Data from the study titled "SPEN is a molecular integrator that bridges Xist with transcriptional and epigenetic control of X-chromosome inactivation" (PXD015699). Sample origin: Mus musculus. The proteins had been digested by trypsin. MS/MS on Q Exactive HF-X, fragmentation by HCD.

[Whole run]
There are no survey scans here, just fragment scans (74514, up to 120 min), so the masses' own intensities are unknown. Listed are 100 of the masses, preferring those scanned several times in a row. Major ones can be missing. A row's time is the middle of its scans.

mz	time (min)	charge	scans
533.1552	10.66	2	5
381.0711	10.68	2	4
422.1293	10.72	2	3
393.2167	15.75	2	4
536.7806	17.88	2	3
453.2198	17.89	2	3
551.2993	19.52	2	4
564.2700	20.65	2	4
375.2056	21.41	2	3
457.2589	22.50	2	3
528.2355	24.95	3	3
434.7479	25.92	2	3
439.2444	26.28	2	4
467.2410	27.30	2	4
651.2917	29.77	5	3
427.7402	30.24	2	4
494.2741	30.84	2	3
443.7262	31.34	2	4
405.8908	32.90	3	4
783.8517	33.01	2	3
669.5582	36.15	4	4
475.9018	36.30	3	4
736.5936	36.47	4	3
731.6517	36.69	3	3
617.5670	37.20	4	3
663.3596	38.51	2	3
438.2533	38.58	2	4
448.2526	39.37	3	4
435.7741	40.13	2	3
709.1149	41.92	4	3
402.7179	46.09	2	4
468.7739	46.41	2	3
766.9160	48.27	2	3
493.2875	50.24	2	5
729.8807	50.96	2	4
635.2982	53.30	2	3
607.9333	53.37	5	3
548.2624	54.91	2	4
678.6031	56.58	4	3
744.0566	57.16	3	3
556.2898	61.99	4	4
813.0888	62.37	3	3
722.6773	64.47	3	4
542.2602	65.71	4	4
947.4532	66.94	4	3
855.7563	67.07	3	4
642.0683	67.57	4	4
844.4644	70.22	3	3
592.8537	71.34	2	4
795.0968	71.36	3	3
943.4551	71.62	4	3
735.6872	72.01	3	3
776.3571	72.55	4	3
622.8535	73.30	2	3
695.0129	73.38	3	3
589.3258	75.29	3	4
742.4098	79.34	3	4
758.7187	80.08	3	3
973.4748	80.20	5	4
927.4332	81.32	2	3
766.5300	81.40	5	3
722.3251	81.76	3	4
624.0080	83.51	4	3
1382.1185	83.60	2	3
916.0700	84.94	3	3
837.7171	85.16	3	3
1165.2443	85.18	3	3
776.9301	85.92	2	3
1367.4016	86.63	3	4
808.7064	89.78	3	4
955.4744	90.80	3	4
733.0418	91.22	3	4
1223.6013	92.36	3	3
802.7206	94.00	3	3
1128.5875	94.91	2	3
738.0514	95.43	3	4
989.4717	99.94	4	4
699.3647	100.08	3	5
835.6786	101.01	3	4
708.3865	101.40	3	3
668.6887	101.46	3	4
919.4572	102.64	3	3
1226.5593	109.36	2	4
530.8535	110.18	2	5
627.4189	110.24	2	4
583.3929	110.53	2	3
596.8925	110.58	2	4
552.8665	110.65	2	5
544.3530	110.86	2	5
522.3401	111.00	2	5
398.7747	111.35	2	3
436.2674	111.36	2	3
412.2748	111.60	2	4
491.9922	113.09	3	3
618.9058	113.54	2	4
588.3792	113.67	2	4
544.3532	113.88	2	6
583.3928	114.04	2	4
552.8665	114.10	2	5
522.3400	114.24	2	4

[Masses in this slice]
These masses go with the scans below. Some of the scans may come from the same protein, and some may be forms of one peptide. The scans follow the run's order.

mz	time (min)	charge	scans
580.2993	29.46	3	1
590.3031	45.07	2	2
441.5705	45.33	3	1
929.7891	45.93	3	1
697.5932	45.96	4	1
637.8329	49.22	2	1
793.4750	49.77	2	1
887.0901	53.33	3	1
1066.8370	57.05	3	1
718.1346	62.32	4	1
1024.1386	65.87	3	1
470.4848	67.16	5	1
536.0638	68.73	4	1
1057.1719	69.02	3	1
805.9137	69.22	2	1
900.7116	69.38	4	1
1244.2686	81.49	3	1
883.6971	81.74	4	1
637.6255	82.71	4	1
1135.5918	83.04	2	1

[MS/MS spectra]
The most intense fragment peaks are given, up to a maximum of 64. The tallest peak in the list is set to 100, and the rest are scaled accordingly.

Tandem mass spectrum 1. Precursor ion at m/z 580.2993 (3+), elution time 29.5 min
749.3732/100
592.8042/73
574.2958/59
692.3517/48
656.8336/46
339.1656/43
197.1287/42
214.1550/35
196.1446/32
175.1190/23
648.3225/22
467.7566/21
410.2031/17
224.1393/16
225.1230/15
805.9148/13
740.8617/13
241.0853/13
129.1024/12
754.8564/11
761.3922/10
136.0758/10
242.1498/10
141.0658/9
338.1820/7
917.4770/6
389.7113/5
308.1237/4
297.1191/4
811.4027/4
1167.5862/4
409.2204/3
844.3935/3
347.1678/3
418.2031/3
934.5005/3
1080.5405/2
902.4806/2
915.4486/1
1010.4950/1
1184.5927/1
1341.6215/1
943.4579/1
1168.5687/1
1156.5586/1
Proposed peptide: QLNAQSYGVTSSTARR (confidence 99%)
Protein: Nuclear pore complex protein Nup153 (Nup153, E9Q3G8)
Peaks accounted for:
749.3732/100 y14^2
592.8042/73 y11^2
574.2958/59 precursor-H2O^3
692.3517/48 y13^2
656.8336/46 y12^2
339.1656/43 b3-NH3
197.1287/42 unassigned
214.1550/35 a2
196.1446/32 unassigned
175.1190/23 y1
648.3225/22 y12-NH3^2
467.7566/21 y9^2
410.2031/17 b4-NH3
224.1393/16 b2-H2O
225.1230/15 b2-NH3
805.9148/13 y15^2
740.8617/13 y14-NH3^2
241.0853/13 unassigned
129.1024/12 unassigned
754.8564/11 unassigned
761.3922/10 y7-NH3
136.0758/10 immonium Y
242.1498/10 b2
141.0658/9 unassigned
338.1820/7 b3-H2O
917.4770/6 y9-NH3
389.7113/5 y7^2
308.1237/4 int SYG
297.1191/4 unassigned
811.4027/4 unassigned
1167.5862/4 unassigned
409.2204/3 b4-H2O
844.3935/3 b8-H2O
347.1678/3 unassigned
418.2031/3 unassigned
934.5005/3 y9
1080.5405/2 y10-NH3
902.4806/2 unassigned
915.4486/1 unassigned
1010.4950/1 unassigned
1184.5927/1 y11
1341.6215/1 unassigned
943.4579/1 b9-H2O
1168.5687/1 unassigned
1156.5586/1 unassigned

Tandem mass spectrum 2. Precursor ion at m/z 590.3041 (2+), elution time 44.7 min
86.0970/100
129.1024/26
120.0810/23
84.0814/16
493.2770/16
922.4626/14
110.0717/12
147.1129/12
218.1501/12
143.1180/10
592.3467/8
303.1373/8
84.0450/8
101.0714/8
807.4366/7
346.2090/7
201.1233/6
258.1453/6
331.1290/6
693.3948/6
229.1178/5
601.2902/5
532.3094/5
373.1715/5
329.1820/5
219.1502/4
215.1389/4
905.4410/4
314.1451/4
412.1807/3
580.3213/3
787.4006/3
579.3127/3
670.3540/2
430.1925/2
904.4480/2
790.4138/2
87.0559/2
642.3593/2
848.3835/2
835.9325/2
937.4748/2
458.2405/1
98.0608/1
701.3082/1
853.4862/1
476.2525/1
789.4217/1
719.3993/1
Proposed peptide: SGIDNTVFQAK (confidence 99%)
Protein: Nuclear pore complex protein Nup153 (Nup153, E9Q3G8)
Peaks accounted for:
86.0970/100 immonium L/I
129.1024/26 y1-H2O
120.0810/23 immonium F
84.0814/16 immonium K-NH3
493.2770/16 y4
922.4626/14 y8
110.0717/12 unassigned
147.1129/12 y1
218.1501/12 y2
143.1180/10 unassigned
592.3467/8 y5
303.1373/8 unassigned
84.0450/8 immonium Q-NH3
101.0714/8 immonium Q
807.4366/7 y7
346.2090/7 y3
201.1233/6 y2-NH3
258.1453/6 b3
331.1290/6 unassigned
693.3948/6 y6
229.1178/5 int ID
601.2902/5 unassigned
532.3094/5 unassigned
373.1715/5 b4
329.1820/5 y3-NH3
219.1502/4 unassigned
215.1389/4 unassigned
905.4410/4 y8-NH3
314.1451/4 unassigned
412.1807/3 unassigned
580.3213/3 unassigned
787.4006/3 unassigned
579.3127/3 unassigned
670.3540/2 unassigned
430.1925/2 int DNTV
904.4480/2 y8-H2O
790.4138/2 y7-NH3
87.0559/2 immonium N
642.3593/2 unassigned
848.3835/2 unassigned
835.9325/2 unassigned
937.4748/2 unassigned
458.2405/1 unassigned
98.0608/1 unassigned
701.3082/1 unassigned
853.4862/1 unassigned
476.2525/1 y4-NH3
789.4217/1 y7-H2O
719.3993/1 unassigned

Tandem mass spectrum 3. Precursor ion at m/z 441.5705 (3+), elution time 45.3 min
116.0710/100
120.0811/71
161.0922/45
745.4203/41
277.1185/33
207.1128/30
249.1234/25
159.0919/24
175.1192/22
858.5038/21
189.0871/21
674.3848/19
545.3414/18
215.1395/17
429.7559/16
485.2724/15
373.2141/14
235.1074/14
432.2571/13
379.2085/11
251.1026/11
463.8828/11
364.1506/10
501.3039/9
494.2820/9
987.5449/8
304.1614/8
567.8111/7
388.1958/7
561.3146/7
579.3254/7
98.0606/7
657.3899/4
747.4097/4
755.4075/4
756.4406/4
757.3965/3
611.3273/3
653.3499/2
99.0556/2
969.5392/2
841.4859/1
Proposed peptide: TSFEIAELKER (confidence 99%)
Protein: YEATS domain-containing protein 4 (Yeats4, Q9CR11)
Peaks accounted for:
116.0710/100 unassigned
120.0811/71 immonium F
161.0922/45 a2
745.4203/41 y6
277.1185/33 int FE
207.1128/30 int SF-CO
249.1234/25 int FE-CO
159.0919/24 unassigned
175.1192/22 y1
858.5038/21 y7
189.0871/21 b2
674.3848/19 y5
545.3414/18 y4
215.1395/17 unassigned
429.7559/16 y7^2
485.2724/15 y8-H2O^2
373.2141/14 y6^2
235.1074/14 int SF
432.2571/13 y3
379.2085/11 unassigned
251.1026/11 unassigned
463.8828/11 unassigned
364.1506/10 int SFE
501.3039/9 unassigned
494.2820/9 y8^2
987.5449/8 y8
304.1614/8 y2
567.8111/7 y9^2
388.1958/7 unassigned
561.3146/7 unassigned
579.3254/7 unassigned
98.0606/7 unassigned
657.3899/4 unassigned
747.4097/4 unassigned
755.4075/4 unassigned
756.4406/4 unassigned
757.3965/3 unassigned
611.3273/3 y10^2
653.3499/2 unassigned
99.0556/2 unassigned
969.5392/2 y8-H2O
841.4859/1 y7-NH3

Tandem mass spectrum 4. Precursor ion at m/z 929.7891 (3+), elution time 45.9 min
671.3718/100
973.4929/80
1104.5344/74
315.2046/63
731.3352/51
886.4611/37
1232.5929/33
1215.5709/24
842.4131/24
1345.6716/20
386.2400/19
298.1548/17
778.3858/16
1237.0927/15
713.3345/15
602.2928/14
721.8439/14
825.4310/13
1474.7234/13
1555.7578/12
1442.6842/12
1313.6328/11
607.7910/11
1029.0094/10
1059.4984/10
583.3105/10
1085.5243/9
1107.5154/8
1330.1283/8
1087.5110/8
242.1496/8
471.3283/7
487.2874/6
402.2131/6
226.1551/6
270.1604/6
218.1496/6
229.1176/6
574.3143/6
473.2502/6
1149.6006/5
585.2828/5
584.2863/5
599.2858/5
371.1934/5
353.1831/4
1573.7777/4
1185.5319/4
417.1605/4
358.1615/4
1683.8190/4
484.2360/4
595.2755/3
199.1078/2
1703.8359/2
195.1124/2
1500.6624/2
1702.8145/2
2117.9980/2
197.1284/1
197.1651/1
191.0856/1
Proposed peptide: KWSAEEPKEEVELQMSSQPSTAPAK (confidence 99%)
Protein: Developmental pluripotency-associated protein 4 (Dppa4, Q8CCG4)
Peaks accounted for:
671.3718/100 y7
973.4929/80 y10
1104.5344/74 y11
315.2046/63 y3
731.3352/51 b6
886.4611/37 y9
1232.5929/33 y12
1215.5709/24 y12-NH3
842.4131/24 b14^2
1345.6716/20 y13
386.2400/19 y4
298.1548/17 b2-NH3
778.3858/16 b13^2
1237.0927/15 unassigned
713.3345/15 unassigned
602.2928/14 b5
721.8439/14 b12^2
825.4310/13 unassigned
1474.7234/13 y14
1555.7578/12 b13
1442.6842/12 b12
1313.6328/11 b11
607.7910/11 b10^2
1029.0094/10 y19^2
1059.4984/10 unassigned
583.3105/10 int PKEEV
1085.5243/9 b9
1107.5154/8 b19^2
1330.1283/8 y24^2
1087.5110/8 y11-NH3
242.1496/8 int LQ
471.3283/7 unassigned
487.2874/6 y5
402.2131/6 b3
226.1551/6 int PK
270.1604/6 unassigned
218.1496/6 y2
229.1176/6 int EV
574.3143/6 y6
473.2502/6 b4
1149.6006/5 unassigned
585.2828/5 unassigned
584.2863/5 b5-H2O
599.2858/5 unassigned
371.1934/5 int ELQ
353.1831/4 int ELQ-H2O
1573.7777/4 y15
1185.5319/4 unassigned
417.1605/4 int SAEE
358.1615/4 int EEV
1683.8190/4 b14
484.2360/4 int EEPK
595.2755/3 unassigned
199.1078/2 unassigned
1703.8359/2 unassigned
195.1124/2 unassigned
1500.6624/2 unassigned
1702.8145/2 y16
2117.9980/2 unassigned
197.1284/1 unassigned
197.1651/1 unassigned
191.0856/1 unassigned

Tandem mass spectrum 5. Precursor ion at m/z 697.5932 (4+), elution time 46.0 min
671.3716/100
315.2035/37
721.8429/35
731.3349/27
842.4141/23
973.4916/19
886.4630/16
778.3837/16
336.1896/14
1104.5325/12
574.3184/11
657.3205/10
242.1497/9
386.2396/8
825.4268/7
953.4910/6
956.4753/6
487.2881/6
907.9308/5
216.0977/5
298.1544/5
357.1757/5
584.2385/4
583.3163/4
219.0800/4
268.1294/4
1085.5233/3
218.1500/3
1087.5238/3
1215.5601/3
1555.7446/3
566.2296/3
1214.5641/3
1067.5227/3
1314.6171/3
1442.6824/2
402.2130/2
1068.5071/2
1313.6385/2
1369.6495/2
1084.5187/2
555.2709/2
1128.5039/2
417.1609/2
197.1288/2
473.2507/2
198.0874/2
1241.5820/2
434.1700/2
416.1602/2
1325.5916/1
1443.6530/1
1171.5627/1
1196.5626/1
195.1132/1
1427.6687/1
Same neutral mass as scan 4, at another charge and at about the same time. The peaks in common include that scan's y3, y4, y5, y6, y7, y9, y10 and y11.
Proposed peptide: KWSAEEPKEEVELQMSSQPSTAPAK (confidence 99%)
Protein: Developmental pluripotency-associated protein 4 (Dppa4, Q8CCG4)
Peaks accounted for:
671.3716/100 y7
315.2035/37 y3
721.8429/35 b12^2
731.3349/27 b6
842.4141/23 b14^2
973.4916/19 y10
886.4630/16 y9
778.3837/16 b13^2
336.1896/14 y7^2
1104.5325/12 y11
574.3184/11 y6
657.3205/10 b11^2
242.1497/9 int LQ
386.2396/8 y4
825.4268/7 unassigned
953.4910/6 unassigned
956.4753/6 b8
487.2881/6 y5
907.9308/5 b15^2
216.0977/5 int SQ
298.1544/5 b2-NH3
357.1757/5 int PSTA
584.2385/4 unassigned
583.3163/4 unassigned
219.0800/4 int MS
268.1294/4 unassigned
1085.5233/3 b9
218.1500/3 y2
1087.5238/3 unassigned
1215.5601/3 y12-NH3
1555.7446/3 unassigned
566.2296/3 unassigned
1214.5641/3 b10
1067.5227/3 b9-H2O
1314.6171/3 unassigned
1442.6824/2 b12
402.2130/2 b3
1068.5071/2 b9-NH3
1313.6385/2 b11
1369.6495/2 unassigned
1084.5187/2 y20-H2O^2
555.2709/2 unassigned
1128.5039/2 unassigned
417.1609/2 int SAEE
197.1288/2 unassigned
473.2507/2 b4
198.0874/2 int SQ-H2O
1241.5820/2 unassigned
434.1700/2 int QMSS
416.1602/2 unassigned
1325.5916/1 unassigned
1443.6530/1 unassigned
1171.5627/1 unassigned
1196.5626/1 b10-H2O
195.1132/1 unassigned
1427.6687/1 unassigned

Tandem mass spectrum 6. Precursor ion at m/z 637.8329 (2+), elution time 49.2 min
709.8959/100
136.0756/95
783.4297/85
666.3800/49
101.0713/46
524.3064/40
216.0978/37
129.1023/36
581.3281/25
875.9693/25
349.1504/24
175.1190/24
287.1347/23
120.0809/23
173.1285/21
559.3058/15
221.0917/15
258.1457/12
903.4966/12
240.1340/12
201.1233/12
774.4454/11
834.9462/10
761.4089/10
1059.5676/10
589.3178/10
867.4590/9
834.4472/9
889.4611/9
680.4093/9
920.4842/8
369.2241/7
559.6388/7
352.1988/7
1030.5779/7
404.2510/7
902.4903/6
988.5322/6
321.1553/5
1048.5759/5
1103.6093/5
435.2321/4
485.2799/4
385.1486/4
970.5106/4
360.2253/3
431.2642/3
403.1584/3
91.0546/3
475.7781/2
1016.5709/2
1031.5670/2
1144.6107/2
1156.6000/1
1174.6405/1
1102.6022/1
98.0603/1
Proposed peptide: SQAVQDLESLGK (confidence 90%)
Protein: ZZ-type zinc finger-containing protein 3 (Zzz3, Q6KAQ7)
Peaks accounted for:
709.8959/100 unassigned
136.0756/95 unassigned
783.4297/85 unassigned
666.3800/49 unassigned
101.0713/46 immonium Q
524.3064/40 unassigned
216.0978/37 b2
129.1023/36 y1-H2O
581.3281/25 unassigned
875.9693/25 unassigned
349.1504/24 unassigned
175.1190/24 unassigned
287.1347/23 b3
120.0809/23 unassigned
173.1285/21 unassigned
559.3058/15 unassigned
221.0917/15 unassigned
258.1457/12 unassigned
903.4966/12 unassigned
240.1340/12 unassigned
201.1233/12 unassigned
774.4454/11 unassigned
834.9462/10 unassigned
761.4089/10 y7
1059.5676/10 y10
589.3178/10 unassigned
867.4590/9 unassigned
834.4472/9 unassigned
889.4611/9 y8
680.4093/9 unassigned
920.4842/8 unassigned
369.2241/7 unassigned
559.6388/7 unassigned
352.1988/7 unassigned
1030.5779/7 unassigned
404.2510/7 y4
902.4903/6 unassigned
988.5322/6 y9
321.1553/5 unassigned
1048.5759/5 unassigned
1103.6093/5 unassigned
435.2321/4 unassigned
485.2799/4 unassigned
385.1486/4 unassigned
970.5106/4 unassigned
360.2253/3 unassigned
431.2642/3 unassigned
403.1584/3 unassigned
91.0546/3 unassigned
475.7781/2 unassigned
1016.5709/2 unassigned
1031.5670/2 unassigned
1144.6107/2 unassigned
1156.6000/1 unassigned
1174.6405/1 unassigned
1102.6022/1 unassigned
98.0603/1 unassigned

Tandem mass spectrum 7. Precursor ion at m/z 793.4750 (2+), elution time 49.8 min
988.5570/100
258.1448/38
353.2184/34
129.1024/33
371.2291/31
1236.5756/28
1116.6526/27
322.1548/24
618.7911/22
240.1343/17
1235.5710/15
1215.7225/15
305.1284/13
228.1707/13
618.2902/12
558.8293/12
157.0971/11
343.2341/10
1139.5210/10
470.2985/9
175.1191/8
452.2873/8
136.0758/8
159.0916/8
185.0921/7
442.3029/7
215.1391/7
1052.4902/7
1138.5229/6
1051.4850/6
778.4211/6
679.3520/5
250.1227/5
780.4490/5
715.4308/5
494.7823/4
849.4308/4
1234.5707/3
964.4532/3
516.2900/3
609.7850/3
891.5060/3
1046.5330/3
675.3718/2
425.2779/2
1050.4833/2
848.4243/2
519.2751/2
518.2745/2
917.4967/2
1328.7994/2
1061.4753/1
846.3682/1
Proposed peptide: GVTIVKPIVYGNVAR (confidence 99%)
Protein: YEATS domain-containing protein 4 (Yeats4, Q9CR11)
Peaks accounted for:
988.5570/100 y9
258.1448/38 b3
353.2184/34 b4-H2O
129.1024/33 a2
371.2291/31 b4
1236.5756/28 unassigned
1116.6526/27 y10
322.1548/24 unassigned
618.7911/22 unassigned
240.1343/17 b3-H2O
1235.5710/15 unassigned
1215.7225/15 y11
305.1284/13 unassigned
228.1707/13 int VK
618.2902/12 unassigned
558.8293/12 y10^2
157.0971/11 b2
343.2341/10 a4
1139.5210/10 unassigned
470.2985/9 b5
175.1191/8 y1
452.2873/8 b5-H2O
136.0758/8 immonium Y
159.0916/8 unassigned
185.0921/7 unassigned
442.3029/7 a5
215.1391/7 int TI
1052.4902/7 unassigned
1138.5229/6 unassigned
1051.4850/6 unassigned
778.4211/6 y7
679.3520/5 y6
250.1227/5 unassigned
780.4490/5 unassigned
715.4308/5 y13^2
494.7823/4 y9^2
849.4308/4 unassigned
1234.5707/3 unassigned
964.4532/3 unassigned
516.2900/3 y5
609.7850/3 unassigned
891.5060/3 y8
1046.5330/3 unassigned
675.3718/2 unassigned
425.2779/2 unassigned
1050.4833/2 unassigned
848.4243/2 unassigned
519.2751/2 unassigned
518.2745/2 unassigned
917.4967/2 unassigned
1328.7994/2 y12
1061.4753/1 unassigned
846.3682/1 unassigned
Probable co-eluting peptide: WYPSSDTTQQGWK/2 at m/z 792.36, with 518.2745 = y4, 848.4243 = y7, 1050.4833 = y9, 1234.5707 = y11

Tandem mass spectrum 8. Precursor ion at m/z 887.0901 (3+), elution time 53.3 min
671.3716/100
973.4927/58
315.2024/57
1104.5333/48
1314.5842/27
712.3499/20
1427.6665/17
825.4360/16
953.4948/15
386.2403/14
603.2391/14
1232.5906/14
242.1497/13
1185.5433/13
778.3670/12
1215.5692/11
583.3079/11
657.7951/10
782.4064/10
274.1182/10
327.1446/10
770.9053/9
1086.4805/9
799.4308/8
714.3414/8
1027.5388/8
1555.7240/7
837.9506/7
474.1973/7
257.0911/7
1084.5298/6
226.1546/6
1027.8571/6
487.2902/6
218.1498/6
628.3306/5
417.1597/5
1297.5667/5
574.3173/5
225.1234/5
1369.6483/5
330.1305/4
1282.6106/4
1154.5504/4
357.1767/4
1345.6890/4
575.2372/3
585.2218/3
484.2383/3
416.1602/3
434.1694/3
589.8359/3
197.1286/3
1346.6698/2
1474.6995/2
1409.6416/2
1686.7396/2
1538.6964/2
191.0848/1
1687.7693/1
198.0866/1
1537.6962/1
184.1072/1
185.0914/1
Compared with scan 5, the neutral mass is about 128.10 Da lighter. Shared peaks include scan 5's y2, y3, y4, y5, y6, y7, y10 and y11. Moved by the same mass: scan 5's b3 to 274.1182 (b2 here), b6 to 603.2391 (b5 here), b10 to 1086.4805 (b9 here), b11 to 1185.5433 (b10 here), b12 to 1314.5842 (b11 here).
Proposed peptide: WSAEEPKEEVELQMSSQPSTAPAK (confidence 99%)
Protein: Developmental pluripotency-associated protein 4 (Dppa4, Q8CCG4)
Peaks accounted for:
671.3716/100 y7
973.4927/58 y10
315.2024/57 y3
1104.5333/48 y11
1314.5842/27 b11
712.3499/20 int PKEEVE
1427.6665/17 b12
825.4360/16 unassigned
953.4948/15 unassigned
386.2403/14 y4
603.2391/14 b5
1232.5906/14 y12
242.1497/13 int LQ
1185.5433/13 b10
778.3670/12 b13^2
1215.5692/11 y12-NH3
583.3079/11 int PKEEV
657.7951/10 b11^2
782.4064/10 y8-NH3
274.1182/10 b2
327.1446/10 b3-H2O
770.9053/9 unassigned
1086.4805/9 b9
799.4308/8 y8
714.3414/8 b12^2
1027.5388/8 unassigned
1555.7240/7 b13
837.9506/7 unassigned
474.1973/7 b4
257.0911/7 unassigned
1084.5298/6 y20-H2O^2
226.1546/6 int PK
1027.8571/6 unassigned
487.2902/6 y5
218.1498/6 y2
628.3306/5 unassigned
417.1597/5 int SAEE
1297.5667/5 b11-NH3
574.3173/5 y6
225.1234/5 unassigned
1369.6483/5 unassigned
330.1305/4 int AEE
1282.6106/4 unassigned
1154.5504/4 unassigned
357.1767/4 int PSTA
1345.6890/4 unassigned
575.2372/3 unassigned
585.2218/3 unassigned
484.2383/3 int EEPK
416.1602/3 unassigned
434.1694/3 int QMSS
589.8359/3 unassigned
197.1286/3 unassigned
1346.6698/2 unassigned
1474.6995/2 unassigned
1409.6416/2 unassigned
1686.7396/2 unassigned
1538.6964/2 b13-NH3
191.0848/1 unassigned
1687.7693/1 unassigned
198.0866/1 unassigned
1537.6962/1 unassigned
184.1072/1 unassigned
185.0914/1 int PS

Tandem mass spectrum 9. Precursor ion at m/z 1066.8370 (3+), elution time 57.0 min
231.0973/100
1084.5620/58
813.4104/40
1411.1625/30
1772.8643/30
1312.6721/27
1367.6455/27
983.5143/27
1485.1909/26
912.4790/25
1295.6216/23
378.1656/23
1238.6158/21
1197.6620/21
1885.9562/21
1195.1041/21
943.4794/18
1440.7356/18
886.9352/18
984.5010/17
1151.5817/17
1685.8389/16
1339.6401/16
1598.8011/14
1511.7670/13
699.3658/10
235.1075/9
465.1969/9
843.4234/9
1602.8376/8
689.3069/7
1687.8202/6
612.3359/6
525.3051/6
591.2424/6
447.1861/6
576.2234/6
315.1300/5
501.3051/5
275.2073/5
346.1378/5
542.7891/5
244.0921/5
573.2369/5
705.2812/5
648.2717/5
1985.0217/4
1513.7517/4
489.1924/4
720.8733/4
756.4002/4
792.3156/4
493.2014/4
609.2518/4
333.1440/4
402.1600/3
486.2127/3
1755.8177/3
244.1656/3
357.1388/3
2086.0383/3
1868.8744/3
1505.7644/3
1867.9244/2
Proposed peptide: TEFSGSNSSSETVLSSSAQDITAVNSSSYKK (confidence 99%)
Protein: Nuclear pore complex protein Nup153 (Nup153, E9Q3G8)
Peaks accounted for:
231.0973/100 b2
1084.5620/58 y10
813.4104/40 y7
1411.1625/30 y28^2
1772.8643/30 y17
1312.6721/27 y12
1367.6455/27 y27^2
983.5143/27 y9
1485.1909/26 unassigned
912.4790/25 y8
1295.6216/23 y25^2
378.1656/23 b3
1238.6158/21 y24^2
1197.6620/21 y11
1885.9562/21 y18
1195.1041/21 y23^2
943.4794/18 y18^2
1440.7356/18 y13
886.9352/18 y17^2
984.5010/17 y19-NH3^2
1151.5817/17 y22^2
1685.8389/16 y16
1339.6401/16 unassigned
1598.8011/14 y15
1511.7670/13 y14
699.3658/10 y6
235.1075/9 int FS
465.1969/9 b4
843.4234/9 y16^2
1602.8376/8 unassigned
689.3069/7 unassigned
1687.8202/6 unassigned
612.3359/6 y5
525.3051/6 y4
591.2424/6 b6-H2O
447.1861/6 b4-H2O
576.2234/6 unassigned
315.1300/5 int AQD
501.3051/5 unassigned
275.2073/5 y2
346.1378/5 int SGSN
542.7891/5 y10^2
244.0921/5 int QD
573.2369/5 unassigned
705.2812/5 b7-H2O
648.2717/5 unassigned
1985.0217/4 y19
1513.7517/4 unassigned
489.1924/4 unassigned
720.8733/4 y13^2
756.4002/4 y14^2
792.3156/4 b8-H2O
493.2014/4 unassigned
609.2518/4 b6
333.1440/4 unassigned
402.1600/3 int SAQD
486.2127/3 unassigned
1755.8177/3 y17-NH3
244.1656/3 unassigned
357.1388/3 unassigned
2086.0383/3 y20
1868.8744/3 unassigned
1505.7644/3 unassigned
1867.9244/2 y18-H2O

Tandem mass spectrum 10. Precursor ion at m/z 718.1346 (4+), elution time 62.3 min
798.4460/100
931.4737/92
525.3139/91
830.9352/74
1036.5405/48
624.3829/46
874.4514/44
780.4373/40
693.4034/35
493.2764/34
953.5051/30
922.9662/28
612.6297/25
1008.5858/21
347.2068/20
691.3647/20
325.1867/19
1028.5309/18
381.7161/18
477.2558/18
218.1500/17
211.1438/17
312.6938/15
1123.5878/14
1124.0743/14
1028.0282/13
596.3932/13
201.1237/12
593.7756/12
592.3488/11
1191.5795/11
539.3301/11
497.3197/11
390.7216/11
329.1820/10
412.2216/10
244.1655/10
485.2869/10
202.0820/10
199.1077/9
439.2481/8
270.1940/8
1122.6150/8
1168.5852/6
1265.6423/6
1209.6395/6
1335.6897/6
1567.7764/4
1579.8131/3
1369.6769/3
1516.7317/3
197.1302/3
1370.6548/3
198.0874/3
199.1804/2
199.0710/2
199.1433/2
Relative to scan 2, this peptide measures about 1689.92 Da heavier. Recurring here: scan 2's y2, y4 and y5.
Proposed peptide: RIPSAVSSPLNSPLDRSGIDNTVFQAK (confidence 90%)
Protein: Nuclear pore complex protein Nup153 (Nup153, E9Q3G8)
Peaks accounted for:
798.4460/100 b8
931.4737/92 y17^2
525.3139/91 b5
830.9352/74 y15^2
1036.5405/48 y19^2
624.3829/46 b6
874.4514/44 y16^2
780.4373/40 b8-H2O
693.4034/35 unassigned
493.2764/34 y4
953.5051/30 unassigned
922.9662/28 y17-NH3^2
612.6297/25 unassigned
1008.5858/21 b10
347.2068/20 unassigned
691.3647/20 y19^3
325.1867/19 int PLN
1028.5309/18 y19-NH3^2 iso1
381.7161/18 unassigned
477.2558/18 unassigned
218.1500/17 y2
211.1438/17 int IP
312.6938/15 b6^2
1123.5878/14 y21^2
1124.0743/14 unassigned
1028.0282/13 y19-NH3^2
596.3932/13 unassigned
201.1237/12 y2-NH3
593.7756/12 unassigned
592.3488/11 y5
1191.5795/11 unassigned
539.3301/11 unassigned
497.3197/11 a5
390.7216/11 b8-H2O^2
329.1820/10 y3-NH3
412.2216/10 int SPLN
244.1655/10 unassigned
485.2869/10 unassigned
202.0820/10 int NS
199.1077/9 unassigned
439.2481/8 b9-H2O^2
270.1940/8 b2
1122.6150/8 b11
1168.5852/6 unassigned
1265.6423/6 unassigned
1209.6395/6 unassigned
1335.6897/6 y12
1567.7764/4 unassigned
1579.8131/3 unassigned
1369.6769/3 unassigned
1516.7317/3 unassigned
197.1302/3 unassigned
1370.6548/3 unassigned
198.0874/3 unassigned
199.1804/2 unassigned
199.0710/2 unassigned
199.1433/2 unassigned

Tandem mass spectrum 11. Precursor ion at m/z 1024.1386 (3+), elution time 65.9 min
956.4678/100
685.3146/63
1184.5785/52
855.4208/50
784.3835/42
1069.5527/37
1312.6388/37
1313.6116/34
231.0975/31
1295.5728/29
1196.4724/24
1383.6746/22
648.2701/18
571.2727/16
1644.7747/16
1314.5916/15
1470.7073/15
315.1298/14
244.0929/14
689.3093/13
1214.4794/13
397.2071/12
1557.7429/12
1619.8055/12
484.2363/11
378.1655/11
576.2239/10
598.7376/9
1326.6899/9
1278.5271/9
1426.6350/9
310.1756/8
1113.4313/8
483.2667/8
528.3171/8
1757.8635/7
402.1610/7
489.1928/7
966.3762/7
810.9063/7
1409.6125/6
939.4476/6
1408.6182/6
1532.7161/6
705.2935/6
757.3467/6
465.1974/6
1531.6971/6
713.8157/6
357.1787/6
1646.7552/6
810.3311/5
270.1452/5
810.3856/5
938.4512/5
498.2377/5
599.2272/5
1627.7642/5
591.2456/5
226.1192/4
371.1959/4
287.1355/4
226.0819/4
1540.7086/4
Compared with scan 9, the neutral mass is about 128.10 Da lighter. The peaks in common include scan 9's b2, b3 and b4. Shifted by that mass: scan 9's y4 to 397.2071 (y3 here), y5 to 484.2363 (y4 here), y6 to 571.2727 (y5 here), y7 to 685.3146 (y6 here), y8 to 784.3835 (y7 here).
Proposed peptide: TEFSGSNSSSETVLSSSAQDITAVNSSSYK (confidence 99%)
Protein: Nuclear pore complex protein Nup153 (Nup153, E9Q3G8)
Peaks accounted for:
956.4678/100 y9
685.3146/63 y6
1184.5785/52 y11
855.4208/50 y8
784.3835/42 y7
1069.5527/37 y10
1312.6388/37 y12
1313.6116/34 unassigned
231.0975/31 b2
1295.5728/29 unassigned
1196.4724/24 b12-H2O
1383.6746/22 y13
648.2701/18 unassigned
571.2727/16 y5
1644.7747/16 y16
1314.5916/15 unassigned
1470.7073/15 y14
315.1298/14 int AQD
244.0929/14 int QD
689.3093/13 unassigned
1214.4794/13 b12
397.2071/12 y3
1557.7429/12 y15
1619.8055/12 unassigned
484.2363/11 y4
378.1655/11 b3
576.2239/10 unassigned
598.7376/9 unassigned
1326.6899/9 unassigned
1278.5271/9 unassigned
1426.6350/9 b14
310.1756/8 y2
1113.4313/8 b11
483.2667/8 unassigned
528.3171/8 unassigned
1757.8635/7 y17
402.1610/7 int SAQD
489.1928/7 unassigned
966.3762/7 b10-H2O
810.9063/7 unassigned
1409.6125/6 b14-NH3
939.4476/6 y9-NH3
1408.6182/6 b14-H2O
1532.7161/6 unassigned
705.2935/6 unassigned
757.3467/6 unassigned
465.1974/6 b4
1531.6971/6 unassigned
713.8157/6 unassigned
357.1787/6 int QDI
1646.7552/6 unassigned
810.3311/5 b8
270.1452/5 unassigned
810.3856/5 unassigned
938.4512/5 y9-H2O
498.2377/5 unassigned
599.2272/5 unassigned
1627.7642/5 unassigned
591.2456/5 b6-H2O
226.1192/4 unassigned
371.1959/4 unassigned
287.1355/4 int SAQ
226.0819/4 unassigned
1540.7086/4 y15-NH3

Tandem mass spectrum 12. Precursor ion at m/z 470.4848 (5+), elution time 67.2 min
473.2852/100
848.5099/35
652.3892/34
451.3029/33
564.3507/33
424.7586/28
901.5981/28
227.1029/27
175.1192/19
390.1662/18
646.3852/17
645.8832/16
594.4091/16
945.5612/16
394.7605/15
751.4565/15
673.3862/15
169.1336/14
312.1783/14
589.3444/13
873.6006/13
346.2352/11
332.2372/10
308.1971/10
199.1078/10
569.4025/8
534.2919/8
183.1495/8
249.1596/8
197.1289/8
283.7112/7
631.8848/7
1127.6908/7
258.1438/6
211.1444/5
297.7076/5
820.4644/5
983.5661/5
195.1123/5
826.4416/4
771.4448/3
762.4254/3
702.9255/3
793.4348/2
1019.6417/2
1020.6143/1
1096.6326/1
Proposed peptide: RKVPIPPIPEYLPPVNLIHR (confidence 99%)
Protein: Developmental pluripotency-associated protein 4 (Dppa4, Q8CCG4)
Peaks accounted for:
473.2852/100 y8^2
848.5099/35 y7
652.3892/34 y5
451.3029/33 b8^2
564.3507/33 b10^2
424.7586/28 y7^2
901.5981/28 b8
227.1029/27 int PE
175.1192/19 y1
390.1662/18 int PEY
646.3852/17 b11^2 iso1
645.8832/16 b11^2
594.4091/16 b5
945.5612/16 y8
394.7605/15 b7^2
751.4565/15 y6
673.3862/15 unassigned
169.1336/14 int VP-CO
312.1783/14 y2
589.3444/13 unassigned
873.6006/13 a8
346.2352/11 b6^2
332.2372/10 unassigned
308.1971/10 int PIP
199.1078/10 int PE-CO
569.4025/8 unassigned
534.2919/8 int PPIPE
183.1495/8 int PI-CO
249.1596/8 unassigned
197.1289/8 int VP
283.7112/7 unassigned
631.8848/7 unassigned
1127.6908/7 b10
258.1438/6 unassigned
211.1444/5 int PI
297.7076/5 b5^2
820.4644/5 y14-H2O^2
983.5661/5 unassigned
195.1123/5 int PP
826.4416/4 unassigned
771.4448/3 unassigned
762.4254/3 unassigned
702.9255/3 unassigned
793.4348/2 unassigned
1019.6417/2 unassigned
1020.6143/1 unassigned
1096.6326/1 unassigned

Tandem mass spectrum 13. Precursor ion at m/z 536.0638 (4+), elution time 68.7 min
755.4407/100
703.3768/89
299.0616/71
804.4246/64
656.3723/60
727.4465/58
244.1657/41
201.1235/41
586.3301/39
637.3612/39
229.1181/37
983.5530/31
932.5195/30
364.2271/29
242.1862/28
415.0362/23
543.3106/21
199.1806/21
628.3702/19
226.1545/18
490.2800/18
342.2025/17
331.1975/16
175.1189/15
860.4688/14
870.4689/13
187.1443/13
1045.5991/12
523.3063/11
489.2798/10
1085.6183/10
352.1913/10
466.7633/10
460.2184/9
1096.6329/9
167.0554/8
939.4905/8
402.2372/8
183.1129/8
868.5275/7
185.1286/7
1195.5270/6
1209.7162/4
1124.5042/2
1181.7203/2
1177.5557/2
Proposed peptide: ILREGSVLDILKTPGFASPK (confidence 99%)
Protein: Nuclear pore complex protein Nup153 (Nup153, E9Q3G8)
Peaks accounted for:
755.4407/100 b7
703.3768/89 y7
299.0616/71 unassigned
804.4246/64 y8
656.3723/60 b6
727.4465/58 a7
244.1657/41 y2
201.1235/41 int LD-CO
586.3301/39 unassigned
637.3612/39 y12^2
229.1181/37 int LD
983.5530/31 b9
932.5195/30 y9
364.2271/29 unassigned
242.1862/28 int LK
415.0362/23 unassigned
543.3106/21 unassigned
199.1806/21 a2
628.3702/19 unassigned
226.1545/18 y2-H2O
490.2800/18 unassigned
342.2025/17 int LDI
331.1975/16 y3
175.1189/15 unassigned
860.4688/14 unassigned
870.4689/13 unassigned
187.1443/13 unassigned
1045.5991/12 y10
523.3063/11 y10^2
489.2798/10 unassigned
1085.6183/10 unassigned
352.1913/10 y7^2
466.7633/10 y9^2
460.2184/9 int PGFAS
1096.6329/9 b10
167.0554/8 unassigned
939.4905/8 unassigned
402.2372/8 y4
183.1129/8 unassigned
868.5275/7 b8
185.1286/7 unassigned
1195.5270/6 unassigned
1209.7162/4 b11
1124.5042/2 unassigned
1181.7203/2 a11
1177.5557/2 unassigned

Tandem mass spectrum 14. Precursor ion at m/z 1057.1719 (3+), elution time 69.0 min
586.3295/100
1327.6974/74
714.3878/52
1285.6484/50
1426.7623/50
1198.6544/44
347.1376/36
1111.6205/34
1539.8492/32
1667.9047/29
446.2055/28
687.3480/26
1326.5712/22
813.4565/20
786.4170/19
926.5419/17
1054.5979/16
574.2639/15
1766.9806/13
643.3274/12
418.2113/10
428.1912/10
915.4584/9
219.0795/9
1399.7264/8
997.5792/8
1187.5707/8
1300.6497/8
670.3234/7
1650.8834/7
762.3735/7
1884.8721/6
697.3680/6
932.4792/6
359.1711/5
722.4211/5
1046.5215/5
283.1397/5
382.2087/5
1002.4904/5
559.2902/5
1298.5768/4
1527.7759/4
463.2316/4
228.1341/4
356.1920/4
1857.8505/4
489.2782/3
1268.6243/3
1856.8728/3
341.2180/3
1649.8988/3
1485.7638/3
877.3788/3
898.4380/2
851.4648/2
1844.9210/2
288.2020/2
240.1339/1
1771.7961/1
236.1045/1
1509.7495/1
Proposed peptide: QNREQESGFSYPNFSIPAANGLSSGVGGGGGK (confidence 90%)
Protein: Nuclear pore complex protein Nup153 (Nup153, E9Q3G8)
Peaks accounted for:
586.3295/100 unassigned
1327.6974/74 unassigned
714.3878/52 unassigned
1285.6484/50 y16
1426.7623/50 unassigned
1198.6544/44 unassigned
347.1376/36 unassigned
1111.6205/34 unassigned
1539.8492/32 unassigned
1667.9047/29 unassigned
446.2055/28 unassigned
687.3480/26 unassigned
1326.5712/22 b11
813.4565/20 unassigned
786.4170/19 unassigned
926.5419/17 unassigned
1054.5979/16 unassigned
574.2639/15 unassigned
1766.9806/13 unassigned
643.3274/12 y16^2
418.2113/10 unassigned
428.1912/10 unassigned
915.4584/9 y12-NH3
219.0795/9 unassigned
1399.7264/8 unassigned
997.5792/8 unassigned
1187.5707/8 unassigned
1300.6497/8 unassigned
670.3234/7 unassigned
1650.8834/7 unassigned
762.3735/7 y10
1884.8721/6 unassigned
697.3680/6 unassigned
932.4792/6 y12
359.1711/5 unassigned
722.4211/5 unassigned
1046.5215/5 y13
283.1397/5 unassigned
382.2087/5 unassigned
1002.4904/5 unassigned
559.2902/5 unassigned
1298.5768/4 a11
1527.7759/4 unassigned
463.2316/4 unassigned
228.1341/4 unassigned
356.1920/4 unassigned
1857.8505/4 unassigned
489.2782/3 unassigned
1268.6243/3 y16-NH3
1856.8728/3 unassigned
341.2180/3 unassigned
1649.8988/3 unassigned
1485.7638/3 y18
877.3788/3 b15-H2O^2
898.4380/2 unassigned
851.4648/2 unassigned
1844.9210/2 unassigned
288.2020/2 unassigned
240.1339/1 unassigned
1771.7961/1 unassigned
236.1045/1 unassigned
1509.7495/1 unassigned

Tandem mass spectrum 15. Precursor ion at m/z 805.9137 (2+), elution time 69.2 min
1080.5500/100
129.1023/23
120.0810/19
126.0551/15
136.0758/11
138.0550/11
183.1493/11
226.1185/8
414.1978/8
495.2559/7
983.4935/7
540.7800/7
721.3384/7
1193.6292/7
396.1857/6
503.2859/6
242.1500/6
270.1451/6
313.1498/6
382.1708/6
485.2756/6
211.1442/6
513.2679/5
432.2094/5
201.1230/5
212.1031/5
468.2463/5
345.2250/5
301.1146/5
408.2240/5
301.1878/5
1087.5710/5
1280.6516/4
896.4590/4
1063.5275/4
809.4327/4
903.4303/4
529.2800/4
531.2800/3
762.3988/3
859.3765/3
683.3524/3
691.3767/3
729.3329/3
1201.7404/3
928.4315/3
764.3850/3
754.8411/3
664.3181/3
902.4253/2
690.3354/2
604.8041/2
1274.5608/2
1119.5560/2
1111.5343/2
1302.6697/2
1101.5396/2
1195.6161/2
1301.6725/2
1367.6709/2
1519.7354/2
Proposed peptide: VGSSSLPSSSMFVLGR (confidence 90%)
Protein: Nuclear pore complex protein Nup153 (Nup153, E9Q3G8)
Peaks accounted for:
1080.5500/100 y10
129.1023/23 a2
120.0810/19 immonium F
126.0551/15 unassigned
136.0758/11 unassigned
138.0550/11 unassigned
183.1493/11 int LP-CO
226.1185/8 b3-H2O
414.1978/8 unassigned
495.2559/7 unassigned
983.4935/7 y9
540.7800/7 y10^2
721.3384/7 unassigned
1193.6292/7 y11
396.1857/6 unassigned
503.2859/6 unassigned
242.1500/6 unassigned
270.1451/6 unassigned
313.1498/6 b4-H2O
382.1708/6 unassigned
485.2756/6 unassigned
211.1442/6 int LP
513.2679/5 b6-H2O
432.2094/5 unassigned
201.1230/5 int SL
212.1031/5 unassigned
468.2463/5 unassigned
345.2250/5 y3
301.1146/5 unassigned
408.2240/5 unassigned
301.1878/5 unassigned
1087.5710/5 unassigned
1280.6516/4 y12
896.4590/4 y8
1063.5275/4 y10-NH3
809.4327/4 y7
903.4303/4 unassigned
529.2800/4 unassigned
531.2800/3 b6
762.3988/3 unassigned
859.3765/3 unassigned
683.3524/3 unassigned
691.3767/3 unassigned
729.3329/3 unassigned
1201.7404/3 unassigned
928.4315/3 unassigned
764.3850/3 unassigned
754.8411/3 unassigned
664.3181/3 unassigned
902.4253/2 unassigned
690.3354/2 unassigned
604.8041/2 unassigned
1274.5608/2 unassigned
1119.5560/2 unassigned
1111.5343/2 unassigned
1302.6697/2 unassigned
1101.5396/2 unassigned
1195.6161/2 unassigned
1301.6725/2 unassigned
1367.6709/2 unassigned
1519.7354/2 unassigned

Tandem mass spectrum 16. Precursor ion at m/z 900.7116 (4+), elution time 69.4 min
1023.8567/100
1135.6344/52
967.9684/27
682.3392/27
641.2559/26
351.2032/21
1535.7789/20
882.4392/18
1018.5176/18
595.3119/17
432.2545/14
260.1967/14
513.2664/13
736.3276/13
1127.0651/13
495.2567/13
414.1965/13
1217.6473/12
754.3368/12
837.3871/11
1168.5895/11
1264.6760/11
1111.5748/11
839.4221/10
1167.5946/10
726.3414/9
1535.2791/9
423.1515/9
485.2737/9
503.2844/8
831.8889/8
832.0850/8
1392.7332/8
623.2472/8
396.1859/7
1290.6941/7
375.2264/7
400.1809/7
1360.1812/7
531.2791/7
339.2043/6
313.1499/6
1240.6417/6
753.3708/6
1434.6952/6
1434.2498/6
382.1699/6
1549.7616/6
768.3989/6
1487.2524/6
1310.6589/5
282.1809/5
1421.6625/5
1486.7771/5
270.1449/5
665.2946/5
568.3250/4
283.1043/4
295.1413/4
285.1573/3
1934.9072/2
Proposed peptide: VGSSSLPSSSMFVLGRTEEKQQEPVTSTSLVFGK (confidence 90%)
Protein: Nuclear pore complex protein Nup153 (Nup153, E9Q3G8)
Peaks accounted for:
1023.8567/100 y28^3
1135.6344/52 y11
967.9684/27 b19-NH3^2
682.3392/27 unassigned
641.2559/26 unassigned
351.2032/21 y3
1535.7789/20 y28^2 iso1
882.4392/18 unassigned
1018.5176/18 unassigned
595.3119/17 unassigned
432.2545/14 unassigned
260.1967/14 unassigned
513.2664/13 b6-H2O
736.3276/13 unassigned
1127.0651/13 unassigned
495.2567/13 unassigned
414.1965/13 unassigned
1217.6473/12 unassigned
754.3368/12 unassigned
837.3871/11 unassigned
1168.5895/11 b22^2
1264.6760/11 y12
1111.5748/11 unassigned
839.4221/10 unassigned
1167.5946/10 y33^3
726.3414/9 unassigned
1535.2791/9 y28^2
423.1515/9 unassigned
485.2737/9 unassigned
503.2844/8 a6
831.8889/8 unassigned
832.0850/8 unassigned
1392.7332/8 y13
623.2472/8 unassigned
396.1859/7 unassigned
1290.6941/7 y23^2
375.2264/7 unassigned
400.1809/7 b5-H2O
1360.1812/7 unassigned
531.2791/7 b6
339.2043/6 unassigned
313.1499/6 b4-H2O
1240.6417/6 unassigned
753.3708/6 unassigned
1434.6952/6 unassigned
1434.2498/6 y26-H2O^2
382.1699/6 unassigned
1549.7616/6 unassigned
768.3989/6 unassigned
1487.2524/6 unassigned
1310.6589/5 unassigned
282.1809/5 y5^2
1421.6625/5 unassigned
1486.7771/5 y27^2
270.1449/5 unassigned
665.2946/5 unassigned
568.3250/4 y11^2
283.1043/4 unassigned
295.1413/4 unassigned
285.1573/3 unassigned
1934.9072/2 b19-NH3

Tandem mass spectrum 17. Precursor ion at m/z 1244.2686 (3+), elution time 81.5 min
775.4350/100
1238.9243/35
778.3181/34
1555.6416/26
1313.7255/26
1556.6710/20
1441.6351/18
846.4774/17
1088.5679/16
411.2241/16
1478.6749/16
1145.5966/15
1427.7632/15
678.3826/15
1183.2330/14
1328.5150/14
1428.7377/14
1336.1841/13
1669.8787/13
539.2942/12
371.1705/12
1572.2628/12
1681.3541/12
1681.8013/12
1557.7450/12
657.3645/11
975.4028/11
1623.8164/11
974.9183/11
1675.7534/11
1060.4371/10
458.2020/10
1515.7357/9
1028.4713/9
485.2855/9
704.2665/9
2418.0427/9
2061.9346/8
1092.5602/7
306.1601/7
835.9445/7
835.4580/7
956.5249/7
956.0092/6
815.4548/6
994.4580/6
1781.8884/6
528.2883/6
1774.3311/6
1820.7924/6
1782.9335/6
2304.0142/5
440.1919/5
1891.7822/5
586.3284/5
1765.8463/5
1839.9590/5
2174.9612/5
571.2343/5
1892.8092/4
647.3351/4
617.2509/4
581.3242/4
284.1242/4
Proposed peptide: SPWSMDENLMHISYEAGILENPKNQAPPGLYTK (confidence 99%)
Protein: Argininosuccinate synthase (Ass1, P16460)
Peaks accounted for:
775.4350/100 y7
1238.9243/35 unassigned
778.3181/34 unassigned
1555.6416/26 unassigned
1313.7255/26 y12
1556.6710/20 unassigned
1441.6351/18 b12
846.4774/17 y8
1088.5679/16 y10
411.2241/16 y3
1478.6749/16 b26^2
1145.5966/15 y21^2
1427.7632/15 y13
678.3826/15 y6
1183.2330/14 unassigned
1328.5150/14 b11
1428.7377/14 unassigned
1336.1841/13 y24^2
1669.8787/13 y15
539.2942/12 int PKNQA
371.1705/12 b3
1572.2628/12 unassigned
1681.3541/12 unassigned
1681.8013/12 unassigned
1557.7450/12 unassigned
657.3645/11 y12^2
975.4028/11 unassigned
1623.8164/11 unassigned
974.9183/11 b17^2
1675.7534/11 unassigned
1060.4371/10 b9
458.2020/10 b4
1515.7357/9 unassigned
1028.4713/9 unassigned
485.2855/9 unassigned
704.2665/9 b6
2418.0427/9 b21
2061.9346/8 b18
1092.5602/7 unassigned
306.1601/7 unassigned
835.9445/7 unassigned
835.4580/7 y15^2
956.5249/7 y9-H2O
956.0092/6 y18^2
815.4548/6 unassigned
994.4580/6 unassigned
1781.8884/6 unassigned
528.2883/6 unassigned
1774.3311/6 unassigned
1820.7924/6 b15
1782.9335/6 unassigned
2304.0142/5 b20
440.1919/5 b4-H2O
1891.7822/5 b16
586.3284/5 unassigned
1765.8463/5 unassigned
1839.9590/5 unassigned
2174.9612/5 b19
571.2343/5 b5-H2O
1892.8092/4 unassigned
647.3351/4 unassigned
617.2509/4 unassigned
581.3242/4 y5
284.1242/4 unassigned

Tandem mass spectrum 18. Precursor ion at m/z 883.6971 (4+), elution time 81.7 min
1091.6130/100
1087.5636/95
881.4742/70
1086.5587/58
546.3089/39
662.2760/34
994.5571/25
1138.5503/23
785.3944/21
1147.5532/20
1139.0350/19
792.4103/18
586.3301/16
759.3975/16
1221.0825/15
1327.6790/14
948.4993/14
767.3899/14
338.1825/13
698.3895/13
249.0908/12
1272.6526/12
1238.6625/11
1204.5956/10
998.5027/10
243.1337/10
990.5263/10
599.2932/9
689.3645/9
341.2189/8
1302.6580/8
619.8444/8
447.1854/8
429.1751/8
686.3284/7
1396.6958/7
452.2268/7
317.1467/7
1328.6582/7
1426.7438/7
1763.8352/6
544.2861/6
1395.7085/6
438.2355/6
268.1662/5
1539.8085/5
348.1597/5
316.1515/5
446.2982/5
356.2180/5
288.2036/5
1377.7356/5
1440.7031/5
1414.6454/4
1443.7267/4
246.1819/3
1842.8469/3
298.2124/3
Proposed peptide: SHLNFSVLESPALHCQPSTSSAFPIGSSGFSLVK (confidence 90%)
Protein: Nuclear pore complex protein Nup153 (Nup153, E9Q3G8)
Peaks accounted for:
1091.6130/100 y11
1087.5636/95 unassigned
881.4742/70 y9
1086.5587/58 unassigned
546.3089/39 y11^2
662.2760/34 unassigned
994.5571/25 y10
1138.5503/23 b22-H2O^2
785.3944/21 b7
1147.5532/20 b22^2
1139.0350/19 b22-NH3^2
792.4103/18 unassigned
586.3301/16 unassigned
759.3975/16 unassigned
1221.0825/15 b23^2
1327.6790/14 unassigned
948.4993/14 unassigned
767.3899/14 b7-H2O
338.1825/13 b3
698.3895/13 unassigned
249.0908/12 unassigned
1272.6526/12 unassigned
1238.6625/11 unassigned
1204.5956/10 unassigned
998.5027/10 unassigned
243.1337/10 int LE
990.5263/10 unassigned
599.2932/9 b5
689.3645/9 b13-H2O^2
341.2189/8 unassigned
1302.6580/8 unassigned
619.8444/8 y12^2
447.1854/8 unassigned
429.1751/8 unassigned
686.3284/7 b6
1396.6958/7 unassigned
452.2268/7 b4
317.1467/7 unassigned
1328.6582/7 unassigned
1426.7438/7 unassigned
1763.8352/6 b16
544.2861/6 unassigned
1395.7085/6 unassigned
438.2355/6 unassigned
268.1662/5 int PIG
1539.8085/5 unassigned
348.1597/5 unassigned
316.1515/5 unassigned
446.2982/5 y4
356.2180/5 unassigned
288.2036/5 unassigned
1377.7356/5 unassigned
1440.7031/5 unassigned
1414.6454/4 unassigned
1443.7267/4 unassigned
246.1819/3 y2
1842.8469/3 unassigned
298.2124/3 unassigned

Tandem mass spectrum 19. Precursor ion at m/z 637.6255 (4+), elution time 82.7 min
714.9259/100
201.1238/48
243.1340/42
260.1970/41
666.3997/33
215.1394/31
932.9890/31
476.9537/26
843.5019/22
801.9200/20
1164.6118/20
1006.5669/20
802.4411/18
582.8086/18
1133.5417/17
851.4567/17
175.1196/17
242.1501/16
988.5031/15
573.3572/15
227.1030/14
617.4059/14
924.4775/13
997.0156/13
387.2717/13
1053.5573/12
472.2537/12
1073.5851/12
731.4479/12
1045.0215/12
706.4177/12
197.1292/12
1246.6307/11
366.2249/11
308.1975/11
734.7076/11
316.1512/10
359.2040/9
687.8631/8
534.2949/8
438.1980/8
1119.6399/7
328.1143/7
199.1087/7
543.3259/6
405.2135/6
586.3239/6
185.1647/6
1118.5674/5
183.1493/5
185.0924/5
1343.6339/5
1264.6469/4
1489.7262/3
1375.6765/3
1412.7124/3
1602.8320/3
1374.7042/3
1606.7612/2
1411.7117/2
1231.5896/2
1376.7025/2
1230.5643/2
Proposed peptide: VPIPPIPEYLPPVNLIHRDVLR (confidence 90%)
Protein: Developmental pluripotency-associated protein 4 (Dppa4, Q8CCG4)
Peaks accounted for:
714.9259/100 y12^2
201.1238/48 unassigned
243.1340/42 unassigned
260.1970/41 unassigned
666.3997/33 y11^2
215.1394/31 unassigned
932.9890/31 unassigned
476.9537/26 y12^3
843.5019/22 b8
801.9200/20 unassigned
1164.6118/20 unassigned
1006.5669/20 b9
802.4411/18 unassigned
582.8086/18 unassigned
1133.5417/17 unassigned
851.4567/17 unassigned
175.1196/17 y1
242.1501/16 unassigned
988.5031/15 unassigned
573.3572/15 unassigned
227.1030/14 unassigned
617.4059/14 b6
924.4775/13 unassigned
997.0156/13 unassigned
387.2717/13 y3
1053.5573/12 unassigned
472.2537/12 unassigned
1073.5851/12 unassigned
731.4479/12 unassigned
1045.0215/12 unassigned
706.4177/12 y12-NH3^2
197.1292/12 b2
1246.6307/11 unassigned
366.2249/11 unassigned
308.1975/11 int PIP
734.7076/11 unassigned
316.1512/10 unassigned
359.2040/9 unassigned
687.8631/8 unassigned
534.2949/8 int PPIPE
438.1980/8 unassigned
1119.6399/7 b10
328.1143/7 unassigned
199.1087/7 unassigned
543.3259/6 unassigned
405.2135/6 unassigned
586.3239/6 unassigned
185.1647/6 unassigned
1118.5674/5 unassigned
183.1493/5 unassigned
185.0924/5 unassigned
1343.6339/5 unassigned
1264.6469/4 unassigned
1489.7262/3 unassigned
1375.6765/3 unassigned
1412.7124/3 unassigned
1602.8320/3 unassigned
1374.7042/3 unassigned
1606.7612/2 unassigned
1411.7117/2 unassigned
1231.5896/2 unassigned
1376.7025/2 unassigned
1230.5643/2 unassigned
Probable co-eluting peptide: TVLELQYVLDKLGDDDVRTDLK/4 at m/z 637.84, with 201.1238 = b2, 260.1970 = y2, 731.4479 = y6, 1133.5417 = y10, 1246.6307 = y11, 1602.8320 = y14

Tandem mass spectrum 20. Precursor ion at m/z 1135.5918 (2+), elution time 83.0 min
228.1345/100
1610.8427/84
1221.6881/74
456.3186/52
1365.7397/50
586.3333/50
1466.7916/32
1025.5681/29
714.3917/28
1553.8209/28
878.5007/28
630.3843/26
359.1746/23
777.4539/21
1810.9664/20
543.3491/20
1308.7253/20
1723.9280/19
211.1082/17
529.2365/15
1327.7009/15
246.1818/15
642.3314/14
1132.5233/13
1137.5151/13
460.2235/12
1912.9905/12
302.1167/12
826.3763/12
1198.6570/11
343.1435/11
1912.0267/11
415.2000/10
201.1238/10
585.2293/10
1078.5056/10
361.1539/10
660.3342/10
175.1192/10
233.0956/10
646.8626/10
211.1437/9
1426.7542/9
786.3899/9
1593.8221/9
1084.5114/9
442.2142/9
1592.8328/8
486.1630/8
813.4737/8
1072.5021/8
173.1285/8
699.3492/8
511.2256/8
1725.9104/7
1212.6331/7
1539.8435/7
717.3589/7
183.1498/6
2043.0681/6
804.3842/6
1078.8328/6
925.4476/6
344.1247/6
Proposed peptide: VQMTSLGSTGSPVFTFSSPIVK (confidence 99%)
Protein: Nuclear pore complex protein Nup153 (Nup153, E9Q3G8)
Peaks accounted for:
228.1345/100 b2
1610.8427/84 y16
1221.6881/74 y11
456.3186/52 y4
1365.7397/50 y13
586.3333/50 unassigned
1466.7916/32 y14
1025.5681/29 y9
714.3917/28 unassigned
1553.8209/28 y15
878.5007/28 y8
630.3843/26 y6
359.1746/23 b3
777.4539/21 y7
1810.9664/20 y18
543.3491/20 y5
1308.7253/20 y12
1723.9280/19 y17
211.1082/17 b2-NH3
529.2365/15 unassigned
1327.7009/15 unassigned
246.1818/15 y2
642.3314/14 b6-H2O
1132.5233/13 unassigned
1137.5151/13 unassigned
460.2235/12 b4
1912.9905/12 unassigned
302.1167/12 unassigned
826.3763/12 unassigned
1198.6570/11 unassigned
343.1435/11 int QMT-H2O
1912.0267/11 y19
415.2000/10 unassigned
201.1238/10 int SL
585.2293/10 unassigned
1078.5056/10 unassigned
361.1539/10 int QMT
660.3342/10 b6
175.1192/10 unassigned
233.0956/10 int MT
646.8626/10 unassigned
211.1437/9 int PI
1426.7542/9 unassigned
786.3899/9 b8-H2O
1593.8221/9 y16-NH3
1084.5114/9 unassigned
442.2142/9 b4-H2O
1592.8328/8 y16-H2O
486.1630/8 unassigned
813.4737/8 unassigned
1072.5021/8 unassigned
173.1285/8 int SL-CO
699.3492/8 b7-H2O
511.2256/8 unassigned
1725.9104/7 unassigned
1212.6331/7 unassigned
1539.8435/7 unassigned
717.3589/7 b7
183.1498/6 int PI-CO
2043.0681/6 y20
804.3842/6 b8
1078.8328/6 unassigned
925.4476/6 unassigned
344.1247/6 unassigned

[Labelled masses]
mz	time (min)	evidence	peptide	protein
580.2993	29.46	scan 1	QLNAQSYGVTSSTARR	Nup153
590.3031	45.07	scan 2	SGIDNTVFQAK	Nup153
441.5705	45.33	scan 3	TSFEIAELKER	Yeats4
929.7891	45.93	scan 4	KWSAEEPKEEVELQMSSQPSTAPAK	Dppa4
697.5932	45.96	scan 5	KWSAEEPKEEVELQMSSQPSTAPAK	Dppa4
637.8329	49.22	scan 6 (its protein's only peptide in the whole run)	SQAVQDLESLGK	Zzz3 (rests on one peptide)
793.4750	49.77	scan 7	GVTIVKPIVYGNVAR	Yeats4
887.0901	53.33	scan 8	WSAEEPKEEVELQMSSQPSTAPAK	Dppa4
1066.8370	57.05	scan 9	TEFSGSNSSSETVLSSSAQDITAVNSSSYKK	Nup153
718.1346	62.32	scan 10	RIPSAVSSPLNSPLDRSGIDNTVFQAK	Nup153
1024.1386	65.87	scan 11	TEFSGSNSSSETVLSSSAQDITAVNSSSYK	Nup153
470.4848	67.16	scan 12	RKVPIPPIPEYLPPVNLIHR	Dppa4
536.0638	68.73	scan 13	ILREGSVLDILKTPGFASPK	Nup153
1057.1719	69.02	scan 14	QNREQESGFSYPNFSIPAANGLSSGVGGGGGK	Nup153
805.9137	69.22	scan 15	VGSSSLPSSSMFVLGR	Nup153
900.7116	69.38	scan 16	VGSSSLPSSSMFVLGRTEEKQQEPVTSTSLVFGK	Nup153
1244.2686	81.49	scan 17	SPWSMDENLMHISYEAGILENPKNQAPPGLYTK	Ass1
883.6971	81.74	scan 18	SHLNFSVLESPALHCQPSTSSAFPIGSSGFSLVK	Nup153
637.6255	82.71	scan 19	VPIPPIPEYLPPVNLIHRDVLR	Dppa4
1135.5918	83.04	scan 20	VQMTSLGSTGSPVFTFSSPIVK	Nup153

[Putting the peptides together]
- Scans 1, 2, 9, 10, 11, 13, 14, 15, 16, 18 and 20: 11 peptides of Nuclear pore complex protein Nup153 (Nup153, E9Q3G8). These scans cover residues 135-168, 296-311, 328-354, 416-447, 510-531, 554-584, 598-617 and 1076-1109 of its 1462 residues.
- Scans 3 and 7: 2 peptides of YEATS domain-containing protein 4 (Yeats4, Q9CR11). These scans cover residues 18-32 and 190-200 of its 227 residues.
- Scans 4, 5, 8, 12 and 19: 4 peptides of Developmental pluripotency-associated protein 4 (Dppa4, Q8CCG4). These scans cover residues 8-32 and 67-90 of its 296 residues.